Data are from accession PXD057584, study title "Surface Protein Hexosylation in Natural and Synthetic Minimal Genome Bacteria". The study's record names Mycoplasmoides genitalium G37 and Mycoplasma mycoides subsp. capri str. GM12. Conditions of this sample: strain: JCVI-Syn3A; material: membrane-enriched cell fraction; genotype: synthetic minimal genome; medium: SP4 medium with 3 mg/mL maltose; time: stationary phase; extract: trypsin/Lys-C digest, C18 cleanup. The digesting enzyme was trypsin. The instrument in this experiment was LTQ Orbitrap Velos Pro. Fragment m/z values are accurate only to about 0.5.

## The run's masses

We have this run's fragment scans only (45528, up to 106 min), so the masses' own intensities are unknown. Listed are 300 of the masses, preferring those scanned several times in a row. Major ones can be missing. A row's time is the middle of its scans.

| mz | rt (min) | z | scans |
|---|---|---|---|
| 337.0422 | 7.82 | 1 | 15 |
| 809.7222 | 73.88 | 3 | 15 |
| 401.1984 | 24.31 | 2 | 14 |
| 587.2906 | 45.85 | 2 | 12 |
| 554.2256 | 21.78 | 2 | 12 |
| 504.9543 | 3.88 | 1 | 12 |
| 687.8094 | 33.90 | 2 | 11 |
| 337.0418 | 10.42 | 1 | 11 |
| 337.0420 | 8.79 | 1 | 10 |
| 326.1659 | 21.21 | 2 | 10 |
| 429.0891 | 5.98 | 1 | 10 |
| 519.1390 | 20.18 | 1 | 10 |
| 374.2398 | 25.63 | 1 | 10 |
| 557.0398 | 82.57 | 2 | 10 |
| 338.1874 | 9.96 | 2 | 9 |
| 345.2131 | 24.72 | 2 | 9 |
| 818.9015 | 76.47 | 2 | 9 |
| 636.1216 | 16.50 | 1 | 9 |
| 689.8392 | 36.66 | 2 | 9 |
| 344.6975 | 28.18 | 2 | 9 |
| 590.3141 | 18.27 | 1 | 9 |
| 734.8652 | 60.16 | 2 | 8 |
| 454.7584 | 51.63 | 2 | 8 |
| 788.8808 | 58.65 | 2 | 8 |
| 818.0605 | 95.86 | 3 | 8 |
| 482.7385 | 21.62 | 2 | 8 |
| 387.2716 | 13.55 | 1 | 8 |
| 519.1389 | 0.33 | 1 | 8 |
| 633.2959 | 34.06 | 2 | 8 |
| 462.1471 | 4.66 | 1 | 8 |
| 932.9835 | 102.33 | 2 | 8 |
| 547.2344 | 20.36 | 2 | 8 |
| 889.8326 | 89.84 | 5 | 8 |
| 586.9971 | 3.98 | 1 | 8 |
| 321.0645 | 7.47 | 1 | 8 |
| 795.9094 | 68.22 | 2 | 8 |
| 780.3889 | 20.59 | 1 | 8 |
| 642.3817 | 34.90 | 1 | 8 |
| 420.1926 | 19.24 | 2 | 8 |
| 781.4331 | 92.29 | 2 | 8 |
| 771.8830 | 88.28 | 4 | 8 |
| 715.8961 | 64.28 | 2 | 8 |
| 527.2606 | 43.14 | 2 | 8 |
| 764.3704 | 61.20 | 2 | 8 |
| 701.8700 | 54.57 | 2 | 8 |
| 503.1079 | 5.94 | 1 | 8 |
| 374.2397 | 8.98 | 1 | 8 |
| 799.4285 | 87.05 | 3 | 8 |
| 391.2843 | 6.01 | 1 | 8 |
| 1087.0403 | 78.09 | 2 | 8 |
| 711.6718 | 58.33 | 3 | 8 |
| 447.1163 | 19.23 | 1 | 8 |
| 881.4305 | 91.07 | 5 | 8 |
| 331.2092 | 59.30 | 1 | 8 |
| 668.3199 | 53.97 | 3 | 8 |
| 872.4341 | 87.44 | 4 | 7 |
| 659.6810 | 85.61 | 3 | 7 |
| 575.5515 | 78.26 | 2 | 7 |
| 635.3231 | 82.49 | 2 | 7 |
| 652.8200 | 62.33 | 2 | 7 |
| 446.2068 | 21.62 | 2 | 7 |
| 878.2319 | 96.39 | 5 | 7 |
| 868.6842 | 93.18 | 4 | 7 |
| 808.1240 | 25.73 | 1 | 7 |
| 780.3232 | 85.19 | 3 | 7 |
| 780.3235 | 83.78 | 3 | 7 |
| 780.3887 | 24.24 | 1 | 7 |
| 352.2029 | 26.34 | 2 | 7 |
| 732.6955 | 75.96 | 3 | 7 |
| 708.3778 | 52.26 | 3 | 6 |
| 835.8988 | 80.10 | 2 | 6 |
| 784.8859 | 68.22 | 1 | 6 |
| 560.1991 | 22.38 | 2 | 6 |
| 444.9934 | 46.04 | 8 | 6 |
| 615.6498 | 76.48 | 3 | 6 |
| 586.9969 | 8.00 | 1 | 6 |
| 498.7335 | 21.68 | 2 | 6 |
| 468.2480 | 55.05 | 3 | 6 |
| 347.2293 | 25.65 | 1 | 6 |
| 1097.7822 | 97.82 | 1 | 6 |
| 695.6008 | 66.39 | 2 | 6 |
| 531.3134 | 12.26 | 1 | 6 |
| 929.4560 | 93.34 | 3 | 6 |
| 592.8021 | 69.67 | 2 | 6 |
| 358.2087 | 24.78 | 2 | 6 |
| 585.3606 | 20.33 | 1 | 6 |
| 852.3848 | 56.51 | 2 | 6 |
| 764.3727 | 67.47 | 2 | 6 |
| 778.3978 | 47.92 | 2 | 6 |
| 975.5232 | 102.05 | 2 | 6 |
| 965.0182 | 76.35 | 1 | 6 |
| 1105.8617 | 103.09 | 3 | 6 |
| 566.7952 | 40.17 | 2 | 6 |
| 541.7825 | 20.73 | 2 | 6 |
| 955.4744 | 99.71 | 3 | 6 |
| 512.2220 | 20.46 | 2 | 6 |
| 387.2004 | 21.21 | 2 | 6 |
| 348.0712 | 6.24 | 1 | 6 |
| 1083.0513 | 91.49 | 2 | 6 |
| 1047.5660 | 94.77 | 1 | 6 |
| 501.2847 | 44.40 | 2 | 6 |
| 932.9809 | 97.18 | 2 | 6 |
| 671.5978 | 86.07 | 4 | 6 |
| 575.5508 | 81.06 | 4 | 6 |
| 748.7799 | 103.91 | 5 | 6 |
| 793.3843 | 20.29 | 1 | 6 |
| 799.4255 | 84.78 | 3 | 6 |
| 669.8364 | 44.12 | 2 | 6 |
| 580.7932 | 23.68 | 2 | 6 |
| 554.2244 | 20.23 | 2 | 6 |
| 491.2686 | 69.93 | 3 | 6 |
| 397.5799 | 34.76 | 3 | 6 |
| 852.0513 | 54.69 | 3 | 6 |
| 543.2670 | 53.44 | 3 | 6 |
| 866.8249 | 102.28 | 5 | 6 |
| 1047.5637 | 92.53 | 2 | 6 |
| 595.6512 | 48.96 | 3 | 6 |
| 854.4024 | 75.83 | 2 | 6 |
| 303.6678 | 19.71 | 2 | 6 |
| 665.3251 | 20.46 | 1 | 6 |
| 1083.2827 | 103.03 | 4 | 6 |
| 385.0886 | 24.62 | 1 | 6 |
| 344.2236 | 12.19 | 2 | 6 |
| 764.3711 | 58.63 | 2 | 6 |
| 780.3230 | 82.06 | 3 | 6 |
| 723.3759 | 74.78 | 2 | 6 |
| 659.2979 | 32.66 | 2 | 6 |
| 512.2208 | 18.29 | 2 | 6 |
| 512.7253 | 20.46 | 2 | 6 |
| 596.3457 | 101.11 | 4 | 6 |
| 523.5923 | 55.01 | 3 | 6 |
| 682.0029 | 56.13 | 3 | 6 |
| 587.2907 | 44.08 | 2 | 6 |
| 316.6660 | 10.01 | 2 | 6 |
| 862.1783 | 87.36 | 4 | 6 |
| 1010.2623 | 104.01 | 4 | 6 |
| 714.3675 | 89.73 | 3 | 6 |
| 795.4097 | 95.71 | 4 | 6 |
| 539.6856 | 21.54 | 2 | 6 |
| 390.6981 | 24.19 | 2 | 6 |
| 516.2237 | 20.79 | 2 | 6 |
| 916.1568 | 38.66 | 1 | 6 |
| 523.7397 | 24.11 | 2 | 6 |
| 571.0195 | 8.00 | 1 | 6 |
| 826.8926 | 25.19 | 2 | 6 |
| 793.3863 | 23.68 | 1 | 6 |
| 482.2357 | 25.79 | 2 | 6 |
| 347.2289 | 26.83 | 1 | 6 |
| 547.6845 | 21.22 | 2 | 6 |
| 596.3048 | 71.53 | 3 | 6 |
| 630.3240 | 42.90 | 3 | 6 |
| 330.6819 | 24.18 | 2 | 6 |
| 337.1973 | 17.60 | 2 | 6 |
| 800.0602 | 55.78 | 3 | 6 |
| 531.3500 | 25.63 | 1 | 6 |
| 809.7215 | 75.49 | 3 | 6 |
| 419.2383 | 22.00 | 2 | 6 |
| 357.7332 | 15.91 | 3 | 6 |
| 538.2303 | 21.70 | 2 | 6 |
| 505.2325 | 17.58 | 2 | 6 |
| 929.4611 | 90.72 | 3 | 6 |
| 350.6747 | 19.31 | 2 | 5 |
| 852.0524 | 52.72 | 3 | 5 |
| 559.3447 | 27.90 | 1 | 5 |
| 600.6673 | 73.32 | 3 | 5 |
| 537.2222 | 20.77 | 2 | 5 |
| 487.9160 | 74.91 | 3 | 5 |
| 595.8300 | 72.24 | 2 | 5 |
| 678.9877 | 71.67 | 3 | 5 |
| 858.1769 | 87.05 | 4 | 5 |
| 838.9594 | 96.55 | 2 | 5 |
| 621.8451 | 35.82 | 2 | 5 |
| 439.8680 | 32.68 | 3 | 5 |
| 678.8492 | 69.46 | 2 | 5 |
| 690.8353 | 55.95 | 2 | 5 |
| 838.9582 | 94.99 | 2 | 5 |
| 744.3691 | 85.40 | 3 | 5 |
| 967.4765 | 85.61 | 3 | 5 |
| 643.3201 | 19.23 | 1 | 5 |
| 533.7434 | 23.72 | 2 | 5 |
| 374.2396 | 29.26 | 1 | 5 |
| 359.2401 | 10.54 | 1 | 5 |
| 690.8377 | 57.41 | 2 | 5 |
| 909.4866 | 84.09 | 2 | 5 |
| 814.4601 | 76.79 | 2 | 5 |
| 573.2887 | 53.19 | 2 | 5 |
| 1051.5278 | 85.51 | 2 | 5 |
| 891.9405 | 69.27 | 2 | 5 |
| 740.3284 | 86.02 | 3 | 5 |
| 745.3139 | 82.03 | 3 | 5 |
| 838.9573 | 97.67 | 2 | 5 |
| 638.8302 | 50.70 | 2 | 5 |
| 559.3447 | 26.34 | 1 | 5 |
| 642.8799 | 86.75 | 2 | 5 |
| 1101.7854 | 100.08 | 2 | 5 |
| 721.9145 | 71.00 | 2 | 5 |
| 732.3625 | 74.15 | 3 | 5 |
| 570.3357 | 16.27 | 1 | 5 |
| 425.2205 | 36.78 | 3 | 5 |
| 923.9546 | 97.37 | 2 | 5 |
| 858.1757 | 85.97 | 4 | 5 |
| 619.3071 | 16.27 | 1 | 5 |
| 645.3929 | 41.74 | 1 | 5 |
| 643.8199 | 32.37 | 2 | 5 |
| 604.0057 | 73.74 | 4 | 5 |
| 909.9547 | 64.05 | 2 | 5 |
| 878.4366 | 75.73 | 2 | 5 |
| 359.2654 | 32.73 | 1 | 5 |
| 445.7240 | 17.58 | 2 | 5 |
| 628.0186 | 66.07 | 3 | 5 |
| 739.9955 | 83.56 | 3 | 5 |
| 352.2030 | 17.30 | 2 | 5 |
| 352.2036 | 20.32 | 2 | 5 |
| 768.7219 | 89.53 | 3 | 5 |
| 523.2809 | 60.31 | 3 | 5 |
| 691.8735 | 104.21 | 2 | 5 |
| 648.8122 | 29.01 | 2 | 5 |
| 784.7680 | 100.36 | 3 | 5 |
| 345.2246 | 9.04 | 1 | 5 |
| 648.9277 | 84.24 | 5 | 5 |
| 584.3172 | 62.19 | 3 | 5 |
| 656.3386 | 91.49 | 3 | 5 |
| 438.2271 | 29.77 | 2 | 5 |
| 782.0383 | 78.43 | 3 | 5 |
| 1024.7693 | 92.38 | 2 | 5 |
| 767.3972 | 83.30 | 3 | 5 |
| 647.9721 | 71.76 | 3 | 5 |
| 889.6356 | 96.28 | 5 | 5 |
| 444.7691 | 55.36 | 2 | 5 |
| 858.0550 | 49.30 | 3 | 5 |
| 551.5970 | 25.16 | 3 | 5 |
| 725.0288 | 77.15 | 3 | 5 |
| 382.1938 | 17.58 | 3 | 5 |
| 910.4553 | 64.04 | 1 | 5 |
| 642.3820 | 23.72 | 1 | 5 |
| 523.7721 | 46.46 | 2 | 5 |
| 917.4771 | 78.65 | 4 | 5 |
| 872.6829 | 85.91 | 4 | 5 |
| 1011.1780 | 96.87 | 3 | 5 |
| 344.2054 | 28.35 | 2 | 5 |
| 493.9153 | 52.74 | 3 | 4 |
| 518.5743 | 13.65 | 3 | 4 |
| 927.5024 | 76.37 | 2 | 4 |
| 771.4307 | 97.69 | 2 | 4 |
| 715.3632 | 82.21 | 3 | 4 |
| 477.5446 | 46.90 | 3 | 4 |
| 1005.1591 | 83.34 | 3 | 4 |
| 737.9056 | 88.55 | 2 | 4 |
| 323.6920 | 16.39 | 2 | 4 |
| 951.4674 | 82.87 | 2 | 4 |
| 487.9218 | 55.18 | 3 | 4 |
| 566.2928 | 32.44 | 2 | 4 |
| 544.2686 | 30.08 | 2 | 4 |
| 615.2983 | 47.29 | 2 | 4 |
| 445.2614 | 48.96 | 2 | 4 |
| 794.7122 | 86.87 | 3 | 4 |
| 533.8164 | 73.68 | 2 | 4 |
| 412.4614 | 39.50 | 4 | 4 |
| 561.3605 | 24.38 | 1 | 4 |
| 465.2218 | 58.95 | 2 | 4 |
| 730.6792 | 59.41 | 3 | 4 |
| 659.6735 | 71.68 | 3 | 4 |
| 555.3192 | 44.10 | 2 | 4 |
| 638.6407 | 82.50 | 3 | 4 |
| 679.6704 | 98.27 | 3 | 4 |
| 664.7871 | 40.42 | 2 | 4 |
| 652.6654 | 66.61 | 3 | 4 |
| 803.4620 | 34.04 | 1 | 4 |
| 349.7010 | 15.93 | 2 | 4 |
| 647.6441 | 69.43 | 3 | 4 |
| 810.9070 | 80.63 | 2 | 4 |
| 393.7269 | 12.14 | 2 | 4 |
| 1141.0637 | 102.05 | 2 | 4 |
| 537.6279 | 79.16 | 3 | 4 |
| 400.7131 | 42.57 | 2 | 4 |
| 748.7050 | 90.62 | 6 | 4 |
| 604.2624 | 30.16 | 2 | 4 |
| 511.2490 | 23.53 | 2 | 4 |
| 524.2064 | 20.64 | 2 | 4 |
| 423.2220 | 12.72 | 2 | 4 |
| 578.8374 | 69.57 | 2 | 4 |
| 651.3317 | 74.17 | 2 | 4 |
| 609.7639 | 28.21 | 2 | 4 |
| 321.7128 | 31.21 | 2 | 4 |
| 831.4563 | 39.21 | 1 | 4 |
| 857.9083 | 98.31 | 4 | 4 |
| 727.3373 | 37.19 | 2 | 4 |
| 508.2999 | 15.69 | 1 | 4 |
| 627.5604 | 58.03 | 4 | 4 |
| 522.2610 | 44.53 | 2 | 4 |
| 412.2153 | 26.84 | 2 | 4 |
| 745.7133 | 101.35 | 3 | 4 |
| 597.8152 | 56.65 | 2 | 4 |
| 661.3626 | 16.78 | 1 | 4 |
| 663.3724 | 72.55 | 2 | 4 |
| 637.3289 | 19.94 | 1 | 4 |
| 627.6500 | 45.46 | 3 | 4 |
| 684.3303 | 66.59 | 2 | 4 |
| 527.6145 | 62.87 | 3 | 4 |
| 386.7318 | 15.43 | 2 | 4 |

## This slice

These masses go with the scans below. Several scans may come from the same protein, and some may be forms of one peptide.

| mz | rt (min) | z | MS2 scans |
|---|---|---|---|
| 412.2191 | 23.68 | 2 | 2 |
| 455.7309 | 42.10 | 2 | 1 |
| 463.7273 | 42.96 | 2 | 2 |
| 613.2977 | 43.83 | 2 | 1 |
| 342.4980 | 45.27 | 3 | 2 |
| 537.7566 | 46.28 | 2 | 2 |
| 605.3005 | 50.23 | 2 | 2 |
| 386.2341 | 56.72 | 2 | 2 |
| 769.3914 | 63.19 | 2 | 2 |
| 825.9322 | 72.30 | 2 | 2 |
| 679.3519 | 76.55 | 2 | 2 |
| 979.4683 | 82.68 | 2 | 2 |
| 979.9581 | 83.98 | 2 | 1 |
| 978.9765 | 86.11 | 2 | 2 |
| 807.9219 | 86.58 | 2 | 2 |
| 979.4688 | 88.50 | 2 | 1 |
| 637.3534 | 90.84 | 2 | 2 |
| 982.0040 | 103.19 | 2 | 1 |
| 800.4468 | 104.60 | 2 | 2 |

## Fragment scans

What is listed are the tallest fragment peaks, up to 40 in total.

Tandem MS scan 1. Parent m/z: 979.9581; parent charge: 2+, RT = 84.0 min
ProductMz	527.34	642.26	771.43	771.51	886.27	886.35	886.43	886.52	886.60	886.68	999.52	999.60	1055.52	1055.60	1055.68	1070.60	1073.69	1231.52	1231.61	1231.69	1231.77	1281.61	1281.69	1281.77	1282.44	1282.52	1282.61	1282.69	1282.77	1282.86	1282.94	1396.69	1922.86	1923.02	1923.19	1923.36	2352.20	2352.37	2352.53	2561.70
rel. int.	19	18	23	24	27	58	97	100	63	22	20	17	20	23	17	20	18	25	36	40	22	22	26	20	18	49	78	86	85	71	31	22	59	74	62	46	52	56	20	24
Interpretation: FTVNTNPN(+0.98)AIN(+0.98)GFSDAFK
How sure: 75%
Other possibilities: FTVNTN(+0.98)PNAIN(+0.98)GFSDAFK, probability 10%
The site of the modification is ambiguous.
Protein: ATP-dependent zinc metalloprotease FtsH (ftsH, A0AAE2EIY8, Mycoplasma mycoides)
Annotated peaks (top candidate): 771.51 [y7]; 886.52 [y8]; 999.52 [y9]; 1070.60 [y10]; 1282.69 [y12]; 642.26 [y12(2+)]; 1396.69 [y13]; 1073.69 [b10]; 1055.60 [b10-18]

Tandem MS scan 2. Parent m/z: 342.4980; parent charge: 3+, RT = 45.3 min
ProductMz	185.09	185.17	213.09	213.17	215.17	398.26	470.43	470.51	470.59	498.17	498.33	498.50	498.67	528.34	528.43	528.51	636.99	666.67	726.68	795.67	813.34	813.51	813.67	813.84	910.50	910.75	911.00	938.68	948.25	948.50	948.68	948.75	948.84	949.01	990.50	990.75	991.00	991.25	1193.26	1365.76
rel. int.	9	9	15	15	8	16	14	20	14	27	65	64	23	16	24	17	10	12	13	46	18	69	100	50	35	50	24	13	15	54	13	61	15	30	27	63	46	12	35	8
Interpretation: unassigned

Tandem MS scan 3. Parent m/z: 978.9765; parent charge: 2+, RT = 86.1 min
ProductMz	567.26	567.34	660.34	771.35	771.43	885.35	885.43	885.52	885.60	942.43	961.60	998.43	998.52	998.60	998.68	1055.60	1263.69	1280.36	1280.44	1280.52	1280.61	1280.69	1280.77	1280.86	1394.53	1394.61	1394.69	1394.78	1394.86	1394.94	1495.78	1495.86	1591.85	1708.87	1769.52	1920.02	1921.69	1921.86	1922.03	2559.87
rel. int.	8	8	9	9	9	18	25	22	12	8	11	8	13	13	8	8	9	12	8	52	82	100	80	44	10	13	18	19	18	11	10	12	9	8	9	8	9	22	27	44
Interpretation: FTVNTNPNAINGFSDAFK
How sure: 90%
Other possibilities: none
Protein: ATP-dependent zinc metalloprotease FtsH (ftsH, A0AAE2EIY8, Mycoplasma mycoides)
Annotated peaks: 567.26 [y5]; 771.43 [y7]; 885.43 [y8]; 998.60 [y9]; 1280.69 [y12]; 1394.78 [y13]; 1495.86 [y14]; 1708.87 [y16]; 1263.69 [y12-17]; 1591.85 [y15-18]; 660.34 [b6-17]; 942.43 [b9-17]; 1055.60 [b10-17]

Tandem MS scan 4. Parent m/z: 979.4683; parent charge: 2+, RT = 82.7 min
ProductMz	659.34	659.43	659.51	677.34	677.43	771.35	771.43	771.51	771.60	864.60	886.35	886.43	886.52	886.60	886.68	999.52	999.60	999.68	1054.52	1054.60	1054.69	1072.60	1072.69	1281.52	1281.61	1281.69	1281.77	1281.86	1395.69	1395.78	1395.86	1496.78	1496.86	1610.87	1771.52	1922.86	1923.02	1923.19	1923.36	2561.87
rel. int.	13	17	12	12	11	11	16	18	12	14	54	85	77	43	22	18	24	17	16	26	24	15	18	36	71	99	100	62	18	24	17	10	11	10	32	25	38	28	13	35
Interpretation: FTVNTNPNAIN(+0.98)GFSDAFK
How sure: 90%
Other possibilities: none
Protein: ATP-dependent zinc metalloprotease FtsH (ftsH, A0AAE2EIY8, Mycoplasma mycoides)
Annotated peaks: 771.51 [y7]; 886.43 [y8]; 999.60 [y9]; 1281.77 [y12]; 1395.78 [y13]; 1496.86 [y14]; 1610.87 [y15]; 677.34 [b6]; 1072.69 [b10]; 659.43 [b6-18]; 1054.60 [b10-18]

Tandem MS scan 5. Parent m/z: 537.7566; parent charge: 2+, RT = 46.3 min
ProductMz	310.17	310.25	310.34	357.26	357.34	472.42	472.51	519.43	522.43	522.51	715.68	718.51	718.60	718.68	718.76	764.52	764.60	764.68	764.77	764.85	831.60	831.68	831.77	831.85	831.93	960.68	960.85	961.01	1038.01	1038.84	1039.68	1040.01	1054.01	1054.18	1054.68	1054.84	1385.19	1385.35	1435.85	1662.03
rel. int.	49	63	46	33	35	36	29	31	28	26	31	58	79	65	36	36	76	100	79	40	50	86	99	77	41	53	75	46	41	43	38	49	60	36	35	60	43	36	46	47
Interpretation: NEIDEAIDR
How sure: 60%
Other possibilities: none
Protein: ATP-dependent zinc metalloprotease FtsH (ftsH, A0AAE2EIY8, Mycoplasma mycoides), if the peptide is right
Annotated peaks: 718.60 [y6]; 831.77 [y7]; 960.85 [y8]; 357.34 [b3]; 472.42 [b4]

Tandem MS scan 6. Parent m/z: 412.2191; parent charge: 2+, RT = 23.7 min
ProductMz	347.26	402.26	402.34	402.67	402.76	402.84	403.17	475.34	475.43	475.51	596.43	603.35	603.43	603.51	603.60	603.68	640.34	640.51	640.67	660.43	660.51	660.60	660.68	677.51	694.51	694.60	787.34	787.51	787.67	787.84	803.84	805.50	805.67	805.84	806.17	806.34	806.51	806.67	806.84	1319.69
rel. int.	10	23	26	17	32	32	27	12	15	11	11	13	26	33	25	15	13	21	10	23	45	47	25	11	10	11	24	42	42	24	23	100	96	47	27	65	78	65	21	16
Interpretation: YGQQSIK
How sure: 90%
Other possibilities: none
Protein: Lipoprotein (TS59_0463, A0AAE2EIP4, Mycoplasma mycoides)
Annotated peaks: 347.26 [y3]; 475.43 [y4]; 603.51 [y5]; 660.60 [y6]; 677.51 [b6]; 402.76 [parent-18(2+)]

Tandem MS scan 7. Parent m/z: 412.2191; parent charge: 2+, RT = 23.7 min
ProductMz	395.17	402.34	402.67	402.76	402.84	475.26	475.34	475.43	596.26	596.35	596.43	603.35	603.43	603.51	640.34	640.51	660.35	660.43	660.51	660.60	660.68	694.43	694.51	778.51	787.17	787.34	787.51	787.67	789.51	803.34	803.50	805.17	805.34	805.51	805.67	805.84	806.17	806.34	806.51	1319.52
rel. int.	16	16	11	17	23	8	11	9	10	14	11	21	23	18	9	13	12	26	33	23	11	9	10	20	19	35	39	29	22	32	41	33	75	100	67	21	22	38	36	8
The same precursor as scan 6 and at about the same time. The peaks in common include that scan's y4, y5 and y6.
Interpretation: YGQQSIK
How sure: 70%
Other possibilities: YGASNLAK, probability 10%
More than one peptide fits the precursor and some of the fragments.
Protein: Lipoprotein (TS59_0463, A0AAE2EIP4, Mycoplasma mycoides), if the peptide is right
Annotated peaks (top candidate): 475.34 [y4]; 603.43 [y5]; 660.51 [y6]

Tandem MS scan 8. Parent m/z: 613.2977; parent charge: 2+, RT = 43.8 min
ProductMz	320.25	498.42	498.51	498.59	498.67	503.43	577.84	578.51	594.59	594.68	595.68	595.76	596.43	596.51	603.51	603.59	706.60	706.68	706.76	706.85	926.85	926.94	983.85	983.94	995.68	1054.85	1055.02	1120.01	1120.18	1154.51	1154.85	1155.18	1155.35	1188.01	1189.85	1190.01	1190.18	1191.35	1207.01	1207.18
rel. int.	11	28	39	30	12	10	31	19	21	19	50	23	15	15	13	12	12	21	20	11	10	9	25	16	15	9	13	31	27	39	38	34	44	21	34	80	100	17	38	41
Interpretation: GNAGGYTIM(+15.99)TPK
How sure: 90%
Other possibilities: none
Protein: ATP-dependent zinc metalloprotease FtsH (ftsH, A0AAE2EIY8, Mycoplasma mycoides)
Annotated peaks: 706.68 [y6]; 926.85 [y8]; 983.85 [y9]; 1055.02 [y10]; 503.43 [b6-17]; 603.51 [b7-18]

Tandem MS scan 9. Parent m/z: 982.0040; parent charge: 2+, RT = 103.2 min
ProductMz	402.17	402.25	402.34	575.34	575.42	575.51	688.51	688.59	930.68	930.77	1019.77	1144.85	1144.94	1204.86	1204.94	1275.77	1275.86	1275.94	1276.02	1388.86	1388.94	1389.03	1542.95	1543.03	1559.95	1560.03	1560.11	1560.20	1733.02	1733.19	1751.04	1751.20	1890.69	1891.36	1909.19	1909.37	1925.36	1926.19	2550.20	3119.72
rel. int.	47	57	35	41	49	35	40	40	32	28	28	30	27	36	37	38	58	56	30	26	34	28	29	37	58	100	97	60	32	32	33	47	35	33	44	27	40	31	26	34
Interpretation: VISENM(+15.99)ETLELLAESLR
How sure: 90%
Other possibilities: none
Protein: ATP-dependent zinc metalloprotease FtsH (ftsH, A0AAE2EIY8, Mycoplasma mycoides)
Annotated peaks: 575.42 [y5]; 688.59 [y6]; 930.68 [y8]; 1144.85 [y10]; 1751.20 [y15]; 1275.86 [b11]; 1388.94 [b12]

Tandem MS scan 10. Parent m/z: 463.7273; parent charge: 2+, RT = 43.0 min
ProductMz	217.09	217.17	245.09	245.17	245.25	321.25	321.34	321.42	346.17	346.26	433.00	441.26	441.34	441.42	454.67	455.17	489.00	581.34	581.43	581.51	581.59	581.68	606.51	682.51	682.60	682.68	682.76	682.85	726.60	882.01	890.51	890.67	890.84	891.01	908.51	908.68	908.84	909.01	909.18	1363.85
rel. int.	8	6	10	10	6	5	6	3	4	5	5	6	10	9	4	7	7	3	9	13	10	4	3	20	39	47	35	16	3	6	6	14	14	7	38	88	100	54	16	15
Interpretation: DETLFSSK
How sure: 90%
Other possibilities: none
Protein: ATP-dependent zinc metalloprotease FtsH (ftsH, A0AAE2EIY8, Mycoplasma mycoides)
Annotated peaks: 321.34 [y3]; 581.51 [y5]; 682.68 [y6]; 245.09 [b2]; 346.26 [b3]; 606.51 [b5]; 441.34 [b4-18]

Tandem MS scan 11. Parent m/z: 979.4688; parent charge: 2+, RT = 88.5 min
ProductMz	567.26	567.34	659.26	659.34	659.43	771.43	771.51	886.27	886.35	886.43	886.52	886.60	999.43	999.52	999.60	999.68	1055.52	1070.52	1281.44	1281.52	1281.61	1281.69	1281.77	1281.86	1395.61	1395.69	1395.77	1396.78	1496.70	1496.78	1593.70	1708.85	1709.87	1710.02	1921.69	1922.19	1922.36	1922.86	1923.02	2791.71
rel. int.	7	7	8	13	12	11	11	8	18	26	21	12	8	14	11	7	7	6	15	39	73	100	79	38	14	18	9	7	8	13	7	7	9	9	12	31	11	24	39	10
The same precursor as scan 4, but 6 min later. Shared peaks include that scan's y7, y8, y9, y12, y13 and y14.
Interpretation: FTVNTNPNAIN(+0.98)GFSDAFK
How sure: 98%
Other possibilities: none
Protein: ATP-dependent zinc metalloprotease FtsH (ftsH, A0AAE2EIY8, Mycoplasma mycoides)
Annotated peaks: 567.26 [y5]; 771.51 [y7]; 886.43 [y8]; 999.52 [y9]; 1070.52 [y10]; 1281.69 [y12]; 1395.69 [y13]; 1496.78 [y14]; 1709.87 [y16]; 659.34 [b6-18]; 1055.52 [b10-17]

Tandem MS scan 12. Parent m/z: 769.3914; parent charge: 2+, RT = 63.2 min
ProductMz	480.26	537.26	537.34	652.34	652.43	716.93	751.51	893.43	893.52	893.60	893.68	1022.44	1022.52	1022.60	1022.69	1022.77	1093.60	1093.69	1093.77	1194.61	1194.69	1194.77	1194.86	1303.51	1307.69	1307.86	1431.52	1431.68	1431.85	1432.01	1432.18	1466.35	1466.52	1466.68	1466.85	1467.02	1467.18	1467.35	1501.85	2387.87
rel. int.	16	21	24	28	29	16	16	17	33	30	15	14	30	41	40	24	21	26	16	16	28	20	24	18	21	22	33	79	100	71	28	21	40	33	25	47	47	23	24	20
Interpretation: ETITAEQIDYINK
How sure: 90%
Other possibilities: none
Protein: ATP-dependent zinc metalloprotease FtsH (ftsH, A0AAE2EIY8, Mycoplasma mycoides)
Annotated peaks: 537.34 [y4]; 652.43 [y5]; 893.52 [y7]; 1022.60 [y8]; 1093.69 [y9]; 1194.69 [y10]; 1307.86 [y11]

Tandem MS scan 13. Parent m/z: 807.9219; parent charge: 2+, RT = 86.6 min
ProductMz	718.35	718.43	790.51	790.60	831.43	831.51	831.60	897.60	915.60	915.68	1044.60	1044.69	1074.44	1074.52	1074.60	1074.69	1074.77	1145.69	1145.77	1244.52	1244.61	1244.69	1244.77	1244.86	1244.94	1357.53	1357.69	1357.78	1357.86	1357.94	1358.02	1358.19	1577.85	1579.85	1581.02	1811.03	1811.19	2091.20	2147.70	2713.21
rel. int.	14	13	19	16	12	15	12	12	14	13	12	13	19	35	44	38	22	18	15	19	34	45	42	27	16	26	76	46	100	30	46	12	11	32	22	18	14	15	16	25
Interpretation: (+57.02)-TVIGINEIDEAIDR
How sure: 35%
Other possibilities: none
Protein: ATP-dependent zinc metalloprotease FtsH (ftsH, A0AAE2EIY8, Mycoplasma mycoides), if the peptide is right
Annotated peaks: 718.35 [y6]; 831.51 [y7]; 1074.60 [y9]; 1244.69 [y11]; 1357.86 [y12]; 897.60 [b8]

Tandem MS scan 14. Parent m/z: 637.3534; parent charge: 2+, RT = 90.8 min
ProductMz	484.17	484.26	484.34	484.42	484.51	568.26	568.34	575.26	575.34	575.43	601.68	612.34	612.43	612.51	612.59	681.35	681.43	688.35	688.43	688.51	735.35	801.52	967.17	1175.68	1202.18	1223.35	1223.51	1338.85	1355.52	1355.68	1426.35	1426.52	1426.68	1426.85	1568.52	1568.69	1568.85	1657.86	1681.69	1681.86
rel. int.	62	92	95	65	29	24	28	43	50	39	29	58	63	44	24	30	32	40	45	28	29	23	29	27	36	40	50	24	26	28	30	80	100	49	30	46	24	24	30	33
Interpretation: ETLELLAESLR
How sure: 80%
Other possibilities: none
Protein: ATP-dependent zinc metalloprotease FtsH (ftsH, A0AAE2EIY8, Mycoplasma mycoides), if the peptide is right
Annotated peaks: 575.34 [y5]; 688.43 [y6]; 801.52 [y7]; 568.34 [b5-18]; 681.43 [b6-18]

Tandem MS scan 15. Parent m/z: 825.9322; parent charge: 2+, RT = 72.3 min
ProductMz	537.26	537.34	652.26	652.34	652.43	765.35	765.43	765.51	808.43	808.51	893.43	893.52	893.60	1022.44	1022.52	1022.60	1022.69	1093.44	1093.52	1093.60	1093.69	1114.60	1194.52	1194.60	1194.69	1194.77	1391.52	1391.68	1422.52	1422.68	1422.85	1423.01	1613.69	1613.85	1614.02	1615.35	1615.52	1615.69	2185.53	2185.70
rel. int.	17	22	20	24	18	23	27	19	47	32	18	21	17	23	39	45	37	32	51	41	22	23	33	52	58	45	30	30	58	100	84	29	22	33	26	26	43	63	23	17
Against scan 12, the neutral mass is about 113.08 Da heavier. Shared peaks include that scan's y4, y5, y7, y8, y9 and y10.
Interpretation: LETITAEQIDYINK
How sure: 99%
Other possibilities: none
Protein: ATP-dependent zinc metalloprotease FtsH (ftsH, A0AAE2EIY8, Mycoplasma mycoides)
Annotated peaks: 537.34 [y4]; 652.34 [y5]; 765.43 [y6]; 893.52 [y7]; 1022.60 [y8]; 1093.52 [y9]; 1194.69 [y10]; 1114.60 [b10]; 1391.68 [y12-17]

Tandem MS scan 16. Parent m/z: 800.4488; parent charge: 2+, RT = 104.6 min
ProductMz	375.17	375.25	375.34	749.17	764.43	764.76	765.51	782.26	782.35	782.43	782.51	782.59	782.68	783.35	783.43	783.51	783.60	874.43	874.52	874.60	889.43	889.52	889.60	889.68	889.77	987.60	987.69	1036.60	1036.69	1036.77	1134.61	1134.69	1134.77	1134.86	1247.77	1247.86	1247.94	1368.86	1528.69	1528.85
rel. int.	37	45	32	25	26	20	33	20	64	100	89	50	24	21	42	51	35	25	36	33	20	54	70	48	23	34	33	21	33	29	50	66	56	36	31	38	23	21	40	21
Interpretation: APAIIFIDEIDAVGR
How sure: 50%
Other possibilities: none
Protein: ATP-dependent zinc metalloprotease FtsH (ftsH, A0AAE2EIY8, Mycoplasma mycoides), if the peptide is right
Annotated peaks: 874.52 [y8]; 987.60 [y9]; 1134.69 [y10]; 1247.86 [y11]; 1528.69 [y14]; 1368.86 [b13]

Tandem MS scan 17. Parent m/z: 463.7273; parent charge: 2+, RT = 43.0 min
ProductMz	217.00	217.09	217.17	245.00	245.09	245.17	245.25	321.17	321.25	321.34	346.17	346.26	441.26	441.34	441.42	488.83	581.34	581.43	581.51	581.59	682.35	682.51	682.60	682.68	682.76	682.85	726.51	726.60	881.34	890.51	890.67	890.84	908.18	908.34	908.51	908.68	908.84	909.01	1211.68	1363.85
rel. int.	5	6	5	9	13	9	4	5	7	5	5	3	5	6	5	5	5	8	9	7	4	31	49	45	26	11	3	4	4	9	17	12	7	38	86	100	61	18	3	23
The same precursor as scan 10 and at about the same time. Recurring here: scan 10's b2, b3, y3, y5 and y6.
Interpretation: DETLFSSK
How sure: 90%
Other possibilities: none
Protein: ATP-dependent zinc metalloprotease FtsH (ftsH, A0AAE2EIY8, Mycoplasma mycoides)
Annotated peaks: 321.25 [y3]; 581.51 [y5]; 682.60 [y6]; 245.09 [b2]; 346.17 [b3]; 441.34 [b4-18]

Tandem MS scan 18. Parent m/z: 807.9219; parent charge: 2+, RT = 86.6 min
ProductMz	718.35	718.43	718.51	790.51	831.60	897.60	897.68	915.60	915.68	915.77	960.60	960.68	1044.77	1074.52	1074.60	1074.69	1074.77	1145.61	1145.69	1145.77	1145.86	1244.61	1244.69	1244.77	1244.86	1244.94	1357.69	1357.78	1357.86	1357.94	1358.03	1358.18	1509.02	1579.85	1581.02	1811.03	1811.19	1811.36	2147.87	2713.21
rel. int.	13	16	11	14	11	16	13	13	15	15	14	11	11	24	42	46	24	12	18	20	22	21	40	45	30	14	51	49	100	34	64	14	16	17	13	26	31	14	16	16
Interpretation: (+57.02)-TVIGINEIDEAIDR
How sure: 35%
Other possibilities: none
Protein: ATP-dependent zinc metalloprotease FtsH (ftsH, A0AAE2EIY8, Mycoplasma mycoides), if the peptide is right
Annotated peaks: 718.43 [y6]; 831.60 [y7]; 960.60 [y8]; 1074.69 [y9]; 1244.77 [y11]; 1357.86 [y12]; 897.60 [b8]

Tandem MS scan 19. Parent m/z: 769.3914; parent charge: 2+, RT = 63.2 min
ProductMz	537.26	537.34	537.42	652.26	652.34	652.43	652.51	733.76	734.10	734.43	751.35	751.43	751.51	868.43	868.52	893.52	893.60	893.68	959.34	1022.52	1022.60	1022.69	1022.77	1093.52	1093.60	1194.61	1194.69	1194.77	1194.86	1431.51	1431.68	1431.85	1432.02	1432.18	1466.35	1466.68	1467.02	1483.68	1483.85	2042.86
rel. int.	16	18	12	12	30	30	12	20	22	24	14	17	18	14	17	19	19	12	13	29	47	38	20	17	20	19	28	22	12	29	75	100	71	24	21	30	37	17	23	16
Same precursor as scan 12 and at about the same time. Shared peaks include scan 12's y4, y5, y7, y8, y9 and y10.
Interpretation: ETITAEQIDYINK
How sure: 90%
Other possibilities: none
Protein: ATP-dependent zinc metalloprotease FtsH (ftsH, A0AAE2EIY8, Mycoplasma mycoides)
Annotated peaks: 537.34 [y4]; 652.34 [y5]; 893.60 [y7]; 1022.60 [y8]; 1093.60 [y9]; 1194.69 [y10]; 868.52 [b8-18]

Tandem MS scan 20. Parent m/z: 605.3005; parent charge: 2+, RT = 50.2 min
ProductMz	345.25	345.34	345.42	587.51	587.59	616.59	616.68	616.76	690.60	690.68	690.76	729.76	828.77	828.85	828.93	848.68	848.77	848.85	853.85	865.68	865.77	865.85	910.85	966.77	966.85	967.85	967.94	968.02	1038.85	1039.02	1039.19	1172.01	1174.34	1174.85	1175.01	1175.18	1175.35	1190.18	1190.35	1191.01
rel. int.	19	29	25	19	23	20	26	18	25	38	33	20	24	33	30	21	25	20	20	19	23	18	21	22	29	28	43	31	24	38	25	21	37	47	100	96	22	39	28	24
Compared with scan 8, the neutral mass is about 15.99 Da lighter. Moved by the same mass: scan 8's y6 to 690.68, y8 to 910.85, y9 to 967.94, y10 to 1039.02.
Interpretation: GNAGGYTIMTPK
How sure: 90%
Other possibilities: none
Protein: ATP-dependent zinc metalloprotease FtsH (ftsH, A0AAE2EIY8, Mycoplasma mycoides)
Annotated peaks: 345.34 [y3]; 690.68 [y6]; 853.85 [y7]; 910.85 [y8]; 967.94 [y9]; 1039.02 [y10]; 865.77 [b9]; 966.85 [b10]; 848.77 [b9-17]

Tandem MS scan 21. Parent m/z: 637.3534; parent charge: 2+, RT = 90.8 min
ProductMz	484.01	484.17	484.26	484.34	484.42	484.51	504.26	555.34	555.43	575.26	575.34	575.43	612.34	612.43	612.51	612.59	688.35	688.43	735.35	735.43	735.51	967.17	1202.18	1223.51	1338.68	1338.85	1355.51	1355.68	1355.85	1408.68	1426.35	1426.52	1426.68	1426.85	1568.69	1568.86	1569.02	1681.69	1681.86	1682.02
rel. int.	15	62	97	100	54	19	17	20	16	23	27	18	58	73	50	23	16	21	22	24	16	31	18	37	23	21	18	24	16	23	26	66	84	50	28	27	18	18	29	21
Interpretation: ETLELLAESLR
How sure: 60%
Other possibilities: none
Protein: ATP-dependent zinc metalloprotease FtsH (ftsH, A0AAE2EIY8, Mycoplasma mycoides), if the peptide is right
Annotated peaks: 504.26 [y4]; 575.34 [y5]; 688.43 [y6]

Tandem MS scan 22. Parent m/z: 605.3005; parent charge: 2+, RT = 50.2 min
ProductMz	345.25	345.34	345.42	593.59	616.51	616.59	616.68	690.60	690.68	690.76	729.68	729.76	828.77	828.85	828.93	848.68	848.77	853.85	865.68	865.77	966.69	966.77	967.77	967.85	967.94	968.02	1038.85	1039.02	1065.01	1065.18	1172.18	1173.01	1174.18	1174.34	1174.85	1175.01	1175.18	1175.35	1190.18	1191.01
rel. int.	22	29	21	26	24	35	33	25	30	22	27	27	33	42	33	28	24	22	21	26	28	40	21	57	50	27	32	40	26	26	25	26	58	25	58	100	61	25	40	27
Same precursor as scan 20 and at about the same time. The peaks in common include that scan's b9, b10, y3, y6, y7, y9 and y10.
Interpretation: GNAGGYTIMTPK
How sure: 90%
Other possibilities: none
Protein: ATP-dependent zinc metalloprotease FtsH (ftsH, A0AAE2EIY8, Mycoplasma mycoides)
Annotated peaks: 345.34 [y3]; 690.68 [y6]; 853.85 [y7]; 967.85 [y9]; 1039.02 [y10]; 865.77 [b9]; 966.77 [b10]; 848.68 [b9-17]; 593.59 [a7]

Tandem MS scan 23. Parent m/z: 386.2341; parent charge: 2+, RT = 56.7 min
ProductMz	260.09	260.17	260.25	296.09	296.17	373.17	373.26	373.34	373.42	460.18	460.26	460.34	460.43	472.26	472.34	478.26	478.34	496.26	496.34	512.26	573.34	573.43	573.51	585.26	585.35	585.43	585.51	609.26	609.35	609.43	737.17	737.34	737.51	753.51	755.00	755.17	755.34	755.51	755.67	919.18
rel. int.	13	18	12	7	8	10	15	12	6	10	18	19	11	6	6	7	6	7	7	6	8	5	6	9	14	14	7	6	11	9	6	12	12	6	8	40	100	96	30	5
Interpretation: VSLPDIK
How sure: 55%
Other possibilities: none
Protein: ATP-dependent zinc metalloprotease FtsH (ftsH, A0AAE2EIY8, Mycoplasma mycoides), if the peptide is right
Annotated peaks: 260.17 [y2]; 472.26 [y4]; 585.35 [y5]; 512.26 [b5]

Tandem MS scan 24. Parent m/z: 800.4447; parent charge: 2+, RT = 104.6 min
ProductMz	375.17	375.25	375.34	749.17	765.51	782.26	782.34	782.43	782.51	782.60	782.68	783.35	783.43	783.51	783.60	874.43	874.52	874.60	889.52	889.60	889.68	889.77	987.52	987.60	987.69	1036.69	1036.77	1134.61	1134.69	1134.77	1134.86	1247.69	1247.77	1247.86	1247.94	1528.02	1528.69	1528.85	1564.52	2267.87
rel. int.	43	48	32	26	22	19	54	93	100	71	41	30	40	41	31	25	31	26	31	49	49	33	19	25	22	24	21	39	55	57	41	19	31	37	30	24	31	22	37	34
Interpretation: APAIIFIDEIDAVGR
How sure: 60%
Other possibilities: none
Protein: ATP-dependent zinc metalloprotease FtsH (ftsH, A0AAE2EIY8, Mycoplasma mycoides), if the peptide is right
Annotated peaks: 874.52 [y8]; 987.60 [y9]; 1134.77 [y10]; 1247.86 [y11]; 1528.69 [y14]

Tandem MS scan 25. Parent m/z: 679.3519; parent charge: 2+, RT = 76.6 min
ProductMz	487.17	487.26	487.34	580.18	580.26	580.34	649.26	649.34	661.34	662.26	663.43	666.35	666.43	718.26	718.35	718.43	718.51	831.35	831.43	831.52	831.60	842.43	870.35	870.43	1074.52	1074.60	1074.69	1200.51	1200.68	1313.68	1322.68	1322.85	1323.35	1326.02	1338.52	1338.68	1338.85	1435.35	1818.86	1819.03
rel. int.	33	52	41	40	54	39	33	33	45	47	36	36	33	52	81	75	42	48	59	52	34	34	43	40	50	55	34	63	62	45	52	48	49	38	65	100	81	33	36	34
Interpretation: IGINEIDEAIDR
How sure: 65%
Other possibilities: none
Protein: ATP-dependent zinc metalloprotease FtsH (ftsH, A0AAE2EIY8, Mycoplasma mycoides), if the peptide is right
Annotated peaks: 718.35 [y6]; 831.43 [y7]; 1074.60 [y9]

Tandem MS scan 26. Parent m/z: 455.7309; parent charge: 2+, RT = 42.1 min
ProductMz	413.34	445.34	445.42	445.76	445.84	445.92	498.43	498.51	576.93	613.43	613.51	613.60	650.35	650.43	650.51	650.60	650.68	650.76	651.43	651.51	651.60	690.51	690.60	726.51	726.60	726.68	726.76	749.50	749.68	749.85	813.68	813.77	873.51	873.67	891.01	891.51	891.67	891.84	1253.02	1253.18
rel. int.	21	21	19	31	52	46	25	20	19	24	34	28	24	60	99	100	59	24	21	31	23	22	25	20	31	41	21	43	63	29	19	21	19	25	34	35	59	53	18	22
Interpretation: PSIDWHR
How sure: 65%
Other possibilities: none
Protein: ATP-dependent zinc metalloprotease FtsH (ftsH, A0AAE2EIY8, Mycoplasma mycoides), if the peptide is right
Annotated peaks: 498.43 [y3]; 613.51 [y4]; 726.68 [y5]; 813.77 [y6]; 413.34 [b4]

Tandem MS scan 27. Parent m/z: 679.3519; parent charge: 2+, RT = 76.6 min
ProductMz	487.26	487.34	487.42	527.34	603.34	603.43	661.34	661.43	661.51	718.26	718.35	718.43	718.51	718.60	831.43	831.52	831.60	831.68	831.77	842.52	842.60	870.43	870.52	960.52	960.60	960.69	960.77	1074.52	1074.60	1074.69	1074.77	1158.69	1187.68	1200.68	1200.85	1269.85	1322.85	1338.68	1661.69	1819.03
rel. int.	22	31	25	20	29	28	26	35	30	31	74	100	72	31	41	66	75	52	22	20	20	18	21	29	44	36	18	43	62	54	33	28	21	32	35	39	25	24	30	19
Interpretation: IGINEIDEAIDR
How sure: 90%
Other possibilities: none
Protein: ATP-dependent zinc metalloprotease FtsH (ftsH, A0AAE2EIY8, Mycoplasma mycoides)
Annotated peaks: 603.34 [y5]; 718.43 [y6]; 831.60 [y7]; 960.60 [y8]; 1074.60 [y9]; 1187.68 [y10]; 527.34 [b5]

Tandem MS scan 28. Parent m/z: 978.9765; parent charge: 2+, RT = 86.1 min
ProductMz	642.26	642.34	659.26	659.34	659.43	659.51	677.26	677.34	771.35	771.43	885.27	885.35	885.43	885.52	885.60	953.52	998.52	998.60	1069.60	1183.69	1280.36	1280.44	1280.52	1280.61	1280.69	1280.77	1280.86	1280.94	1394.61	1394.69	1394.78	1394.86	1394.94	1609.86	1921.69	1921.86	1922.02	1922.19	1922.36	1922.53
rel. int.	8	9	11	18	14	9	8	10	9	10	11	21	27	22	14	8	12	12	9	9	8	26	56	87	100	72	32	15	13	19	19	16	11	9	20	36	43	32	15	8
Same precursor as scan 3 and at about the same time. Shared peaks include scan 3's y7, y8, y9, y12 and y13.
Interpretation: FTVNTNPNAINGFSDAFK
How sure: 90%
Other possibilities: none
Protein: ATP-dependent zinc metalloprotease FtsH (ftsH, A0AAE2EIY8, Mycoplasma mycoides)
Annotated peaks: 771.43 [y7]; 885.43 [y8]; 998.60 [y9]; 1069.60 [y10]; 1183.69 [y11]; 1280.69 [y12]; 1394.69 [y13]; 1609.86 [y15]; 677.34 [b6]; 659.34 [b6-18]

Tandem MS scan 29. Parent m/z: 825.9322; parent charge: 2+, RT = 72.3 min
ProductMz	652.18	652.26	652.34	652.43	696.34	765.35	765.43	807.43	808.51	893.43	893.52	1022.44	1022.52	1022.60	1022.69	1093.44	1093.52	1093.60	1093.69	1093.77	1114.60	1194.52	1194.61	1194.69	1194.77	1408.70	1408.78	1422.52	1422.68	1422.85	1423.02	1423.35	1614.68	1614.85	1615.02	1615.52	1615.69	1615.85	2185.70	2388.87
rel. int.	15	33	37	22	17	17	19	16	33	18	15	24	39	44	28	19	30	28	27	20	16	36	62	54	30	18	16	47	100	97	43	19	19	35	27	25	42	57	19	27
Same precursor as scan 15 and at about the same time. Recurring here: that scan's b10, y5, y6, y7, y8, y9 and y10.
Interpretation: LETITAEQIDYINK
How sure: 90%
Other possibilities: none
Protein: ATP-dependent zinc metalloprotease FtsH (ftsH, A0AAE2EIY8, Mycoplasma mycoides)
Annotated peaks: 652.34 [y5]; 765.43 [y6]; 893.43 [y7]; 1022.60 [y8]; 1093.52 [y9]; 1194.61 [y10]; 1408.70 [y12]; 1114.60 [b10]

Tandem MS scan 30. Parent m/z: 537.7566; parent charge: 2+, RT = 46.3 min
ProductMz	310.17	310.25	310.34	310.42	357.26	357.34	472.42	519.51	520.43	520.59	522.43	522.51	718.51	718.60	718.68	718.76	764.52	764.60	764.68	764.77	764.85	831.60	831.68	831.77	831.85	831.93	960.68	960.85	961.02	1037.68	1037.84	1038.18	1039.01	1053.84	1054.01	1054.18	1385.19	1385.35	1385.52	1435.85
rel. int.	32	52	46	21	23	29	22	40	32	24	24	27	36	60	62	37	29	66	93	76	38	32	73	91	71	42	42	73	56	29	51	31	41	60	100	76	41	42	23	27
Relative to scan 27, the neutral mass is about 283.19 Da lighter. The peaks in common include scan 27's y6, y7 and y8.
Interpretation: NEIDEAIDR
How sure: 60%
Other possibilities: none
Protein: ATP-dependent zinc metalloprotease FtsH (ftsH, A0AAE2EIY8, Mycoplasma mycoides), if the peptide is right
Annotated peaks: 718.68 [y6]; 831.77 [y7]; 960.85 [y8]; 357.34 [b3]; 472.42 [b4]

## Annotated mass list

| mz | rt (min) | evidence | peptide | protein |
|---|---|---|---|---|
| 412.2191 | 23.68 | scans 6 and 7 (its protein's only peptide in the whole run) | YGQQSIK | Lipoprotein (A0AAE2EIP4) (rests on one peptide) |
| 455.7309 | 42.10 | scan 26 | PSIDWHR (uncertain) | ftsH, if the peptide is right |
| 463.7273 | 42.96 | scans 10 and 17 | DETLFSSK | ftsH |
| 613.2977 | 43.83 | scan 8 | GNAGGYTIM(+15.99)TPK | ftsH |
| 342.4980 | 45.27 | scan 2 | unlabelled | - |
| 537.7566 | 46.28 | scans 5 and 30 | NEIDEAIDR (uncertain) | ftsH, if the peptide is right |
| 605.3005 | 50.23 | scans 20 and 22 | GNAGGYTIMTPK | ftsH |
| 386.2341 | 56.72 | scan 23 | VSLPDIK (uncertain) | ftsH, if the peptide is right |
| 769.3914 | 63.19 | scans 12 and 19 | ETITAEQIDYINK | ftsH |
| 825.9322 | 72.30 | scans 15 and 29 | LETITAEQIDYINK | ftsH |
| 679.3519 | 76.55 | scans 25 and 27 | IGINEIDEAIDR | ftsH |
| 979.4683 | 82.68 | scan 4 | FTVNTNPNAIN(+0.98)GFSDAFK | ftsH |
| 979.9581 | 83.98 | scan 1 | FTVNTNPN(+0.98)AIN(+0.98)GFSDAFK (site uncertain) | ftsH |
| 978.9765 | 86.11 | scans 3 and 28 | FTVNTNPNAINGFSDAFK | ftsH |
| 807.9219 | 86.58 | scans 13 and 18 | (+57.02)-TVIGINEIDEAIDR (only a guess) | ftsH, if the peptide is right |
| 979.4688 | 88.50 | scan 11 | FTVNTNPNAIN(+0.98)GFSDAFK | ftsH |
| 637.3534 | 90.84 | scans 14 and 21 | ETLELLAESLR (uncertain) | ftsH, if the peptide is right |
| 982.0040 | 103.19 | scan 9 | VISENM(+15.99)ETLELLAESLR | ftsH |
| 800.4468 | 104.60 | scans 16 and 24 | APAIIFIDEIDAVGR (uncertain) | ftsH, if the peptide is right |

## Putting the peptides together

- Scans 1, 3, 4, 8, 9, 10, 11, 12, 15, 17, 19, 20, 22, 27, 28 and 29: 7 peptides of ATP-dependent zinc metalloprotease FtsH (ftsH, A0AAE2EIY8, Mycoplasma mycoides). These scans cover residues 82-99, 396-407, 456-475, 574-590 and 592-605 of its 648 residues. Scans 5, 13, 14, 16, 18, 21, 23, 24, 25, 26 and 30 may belong here too.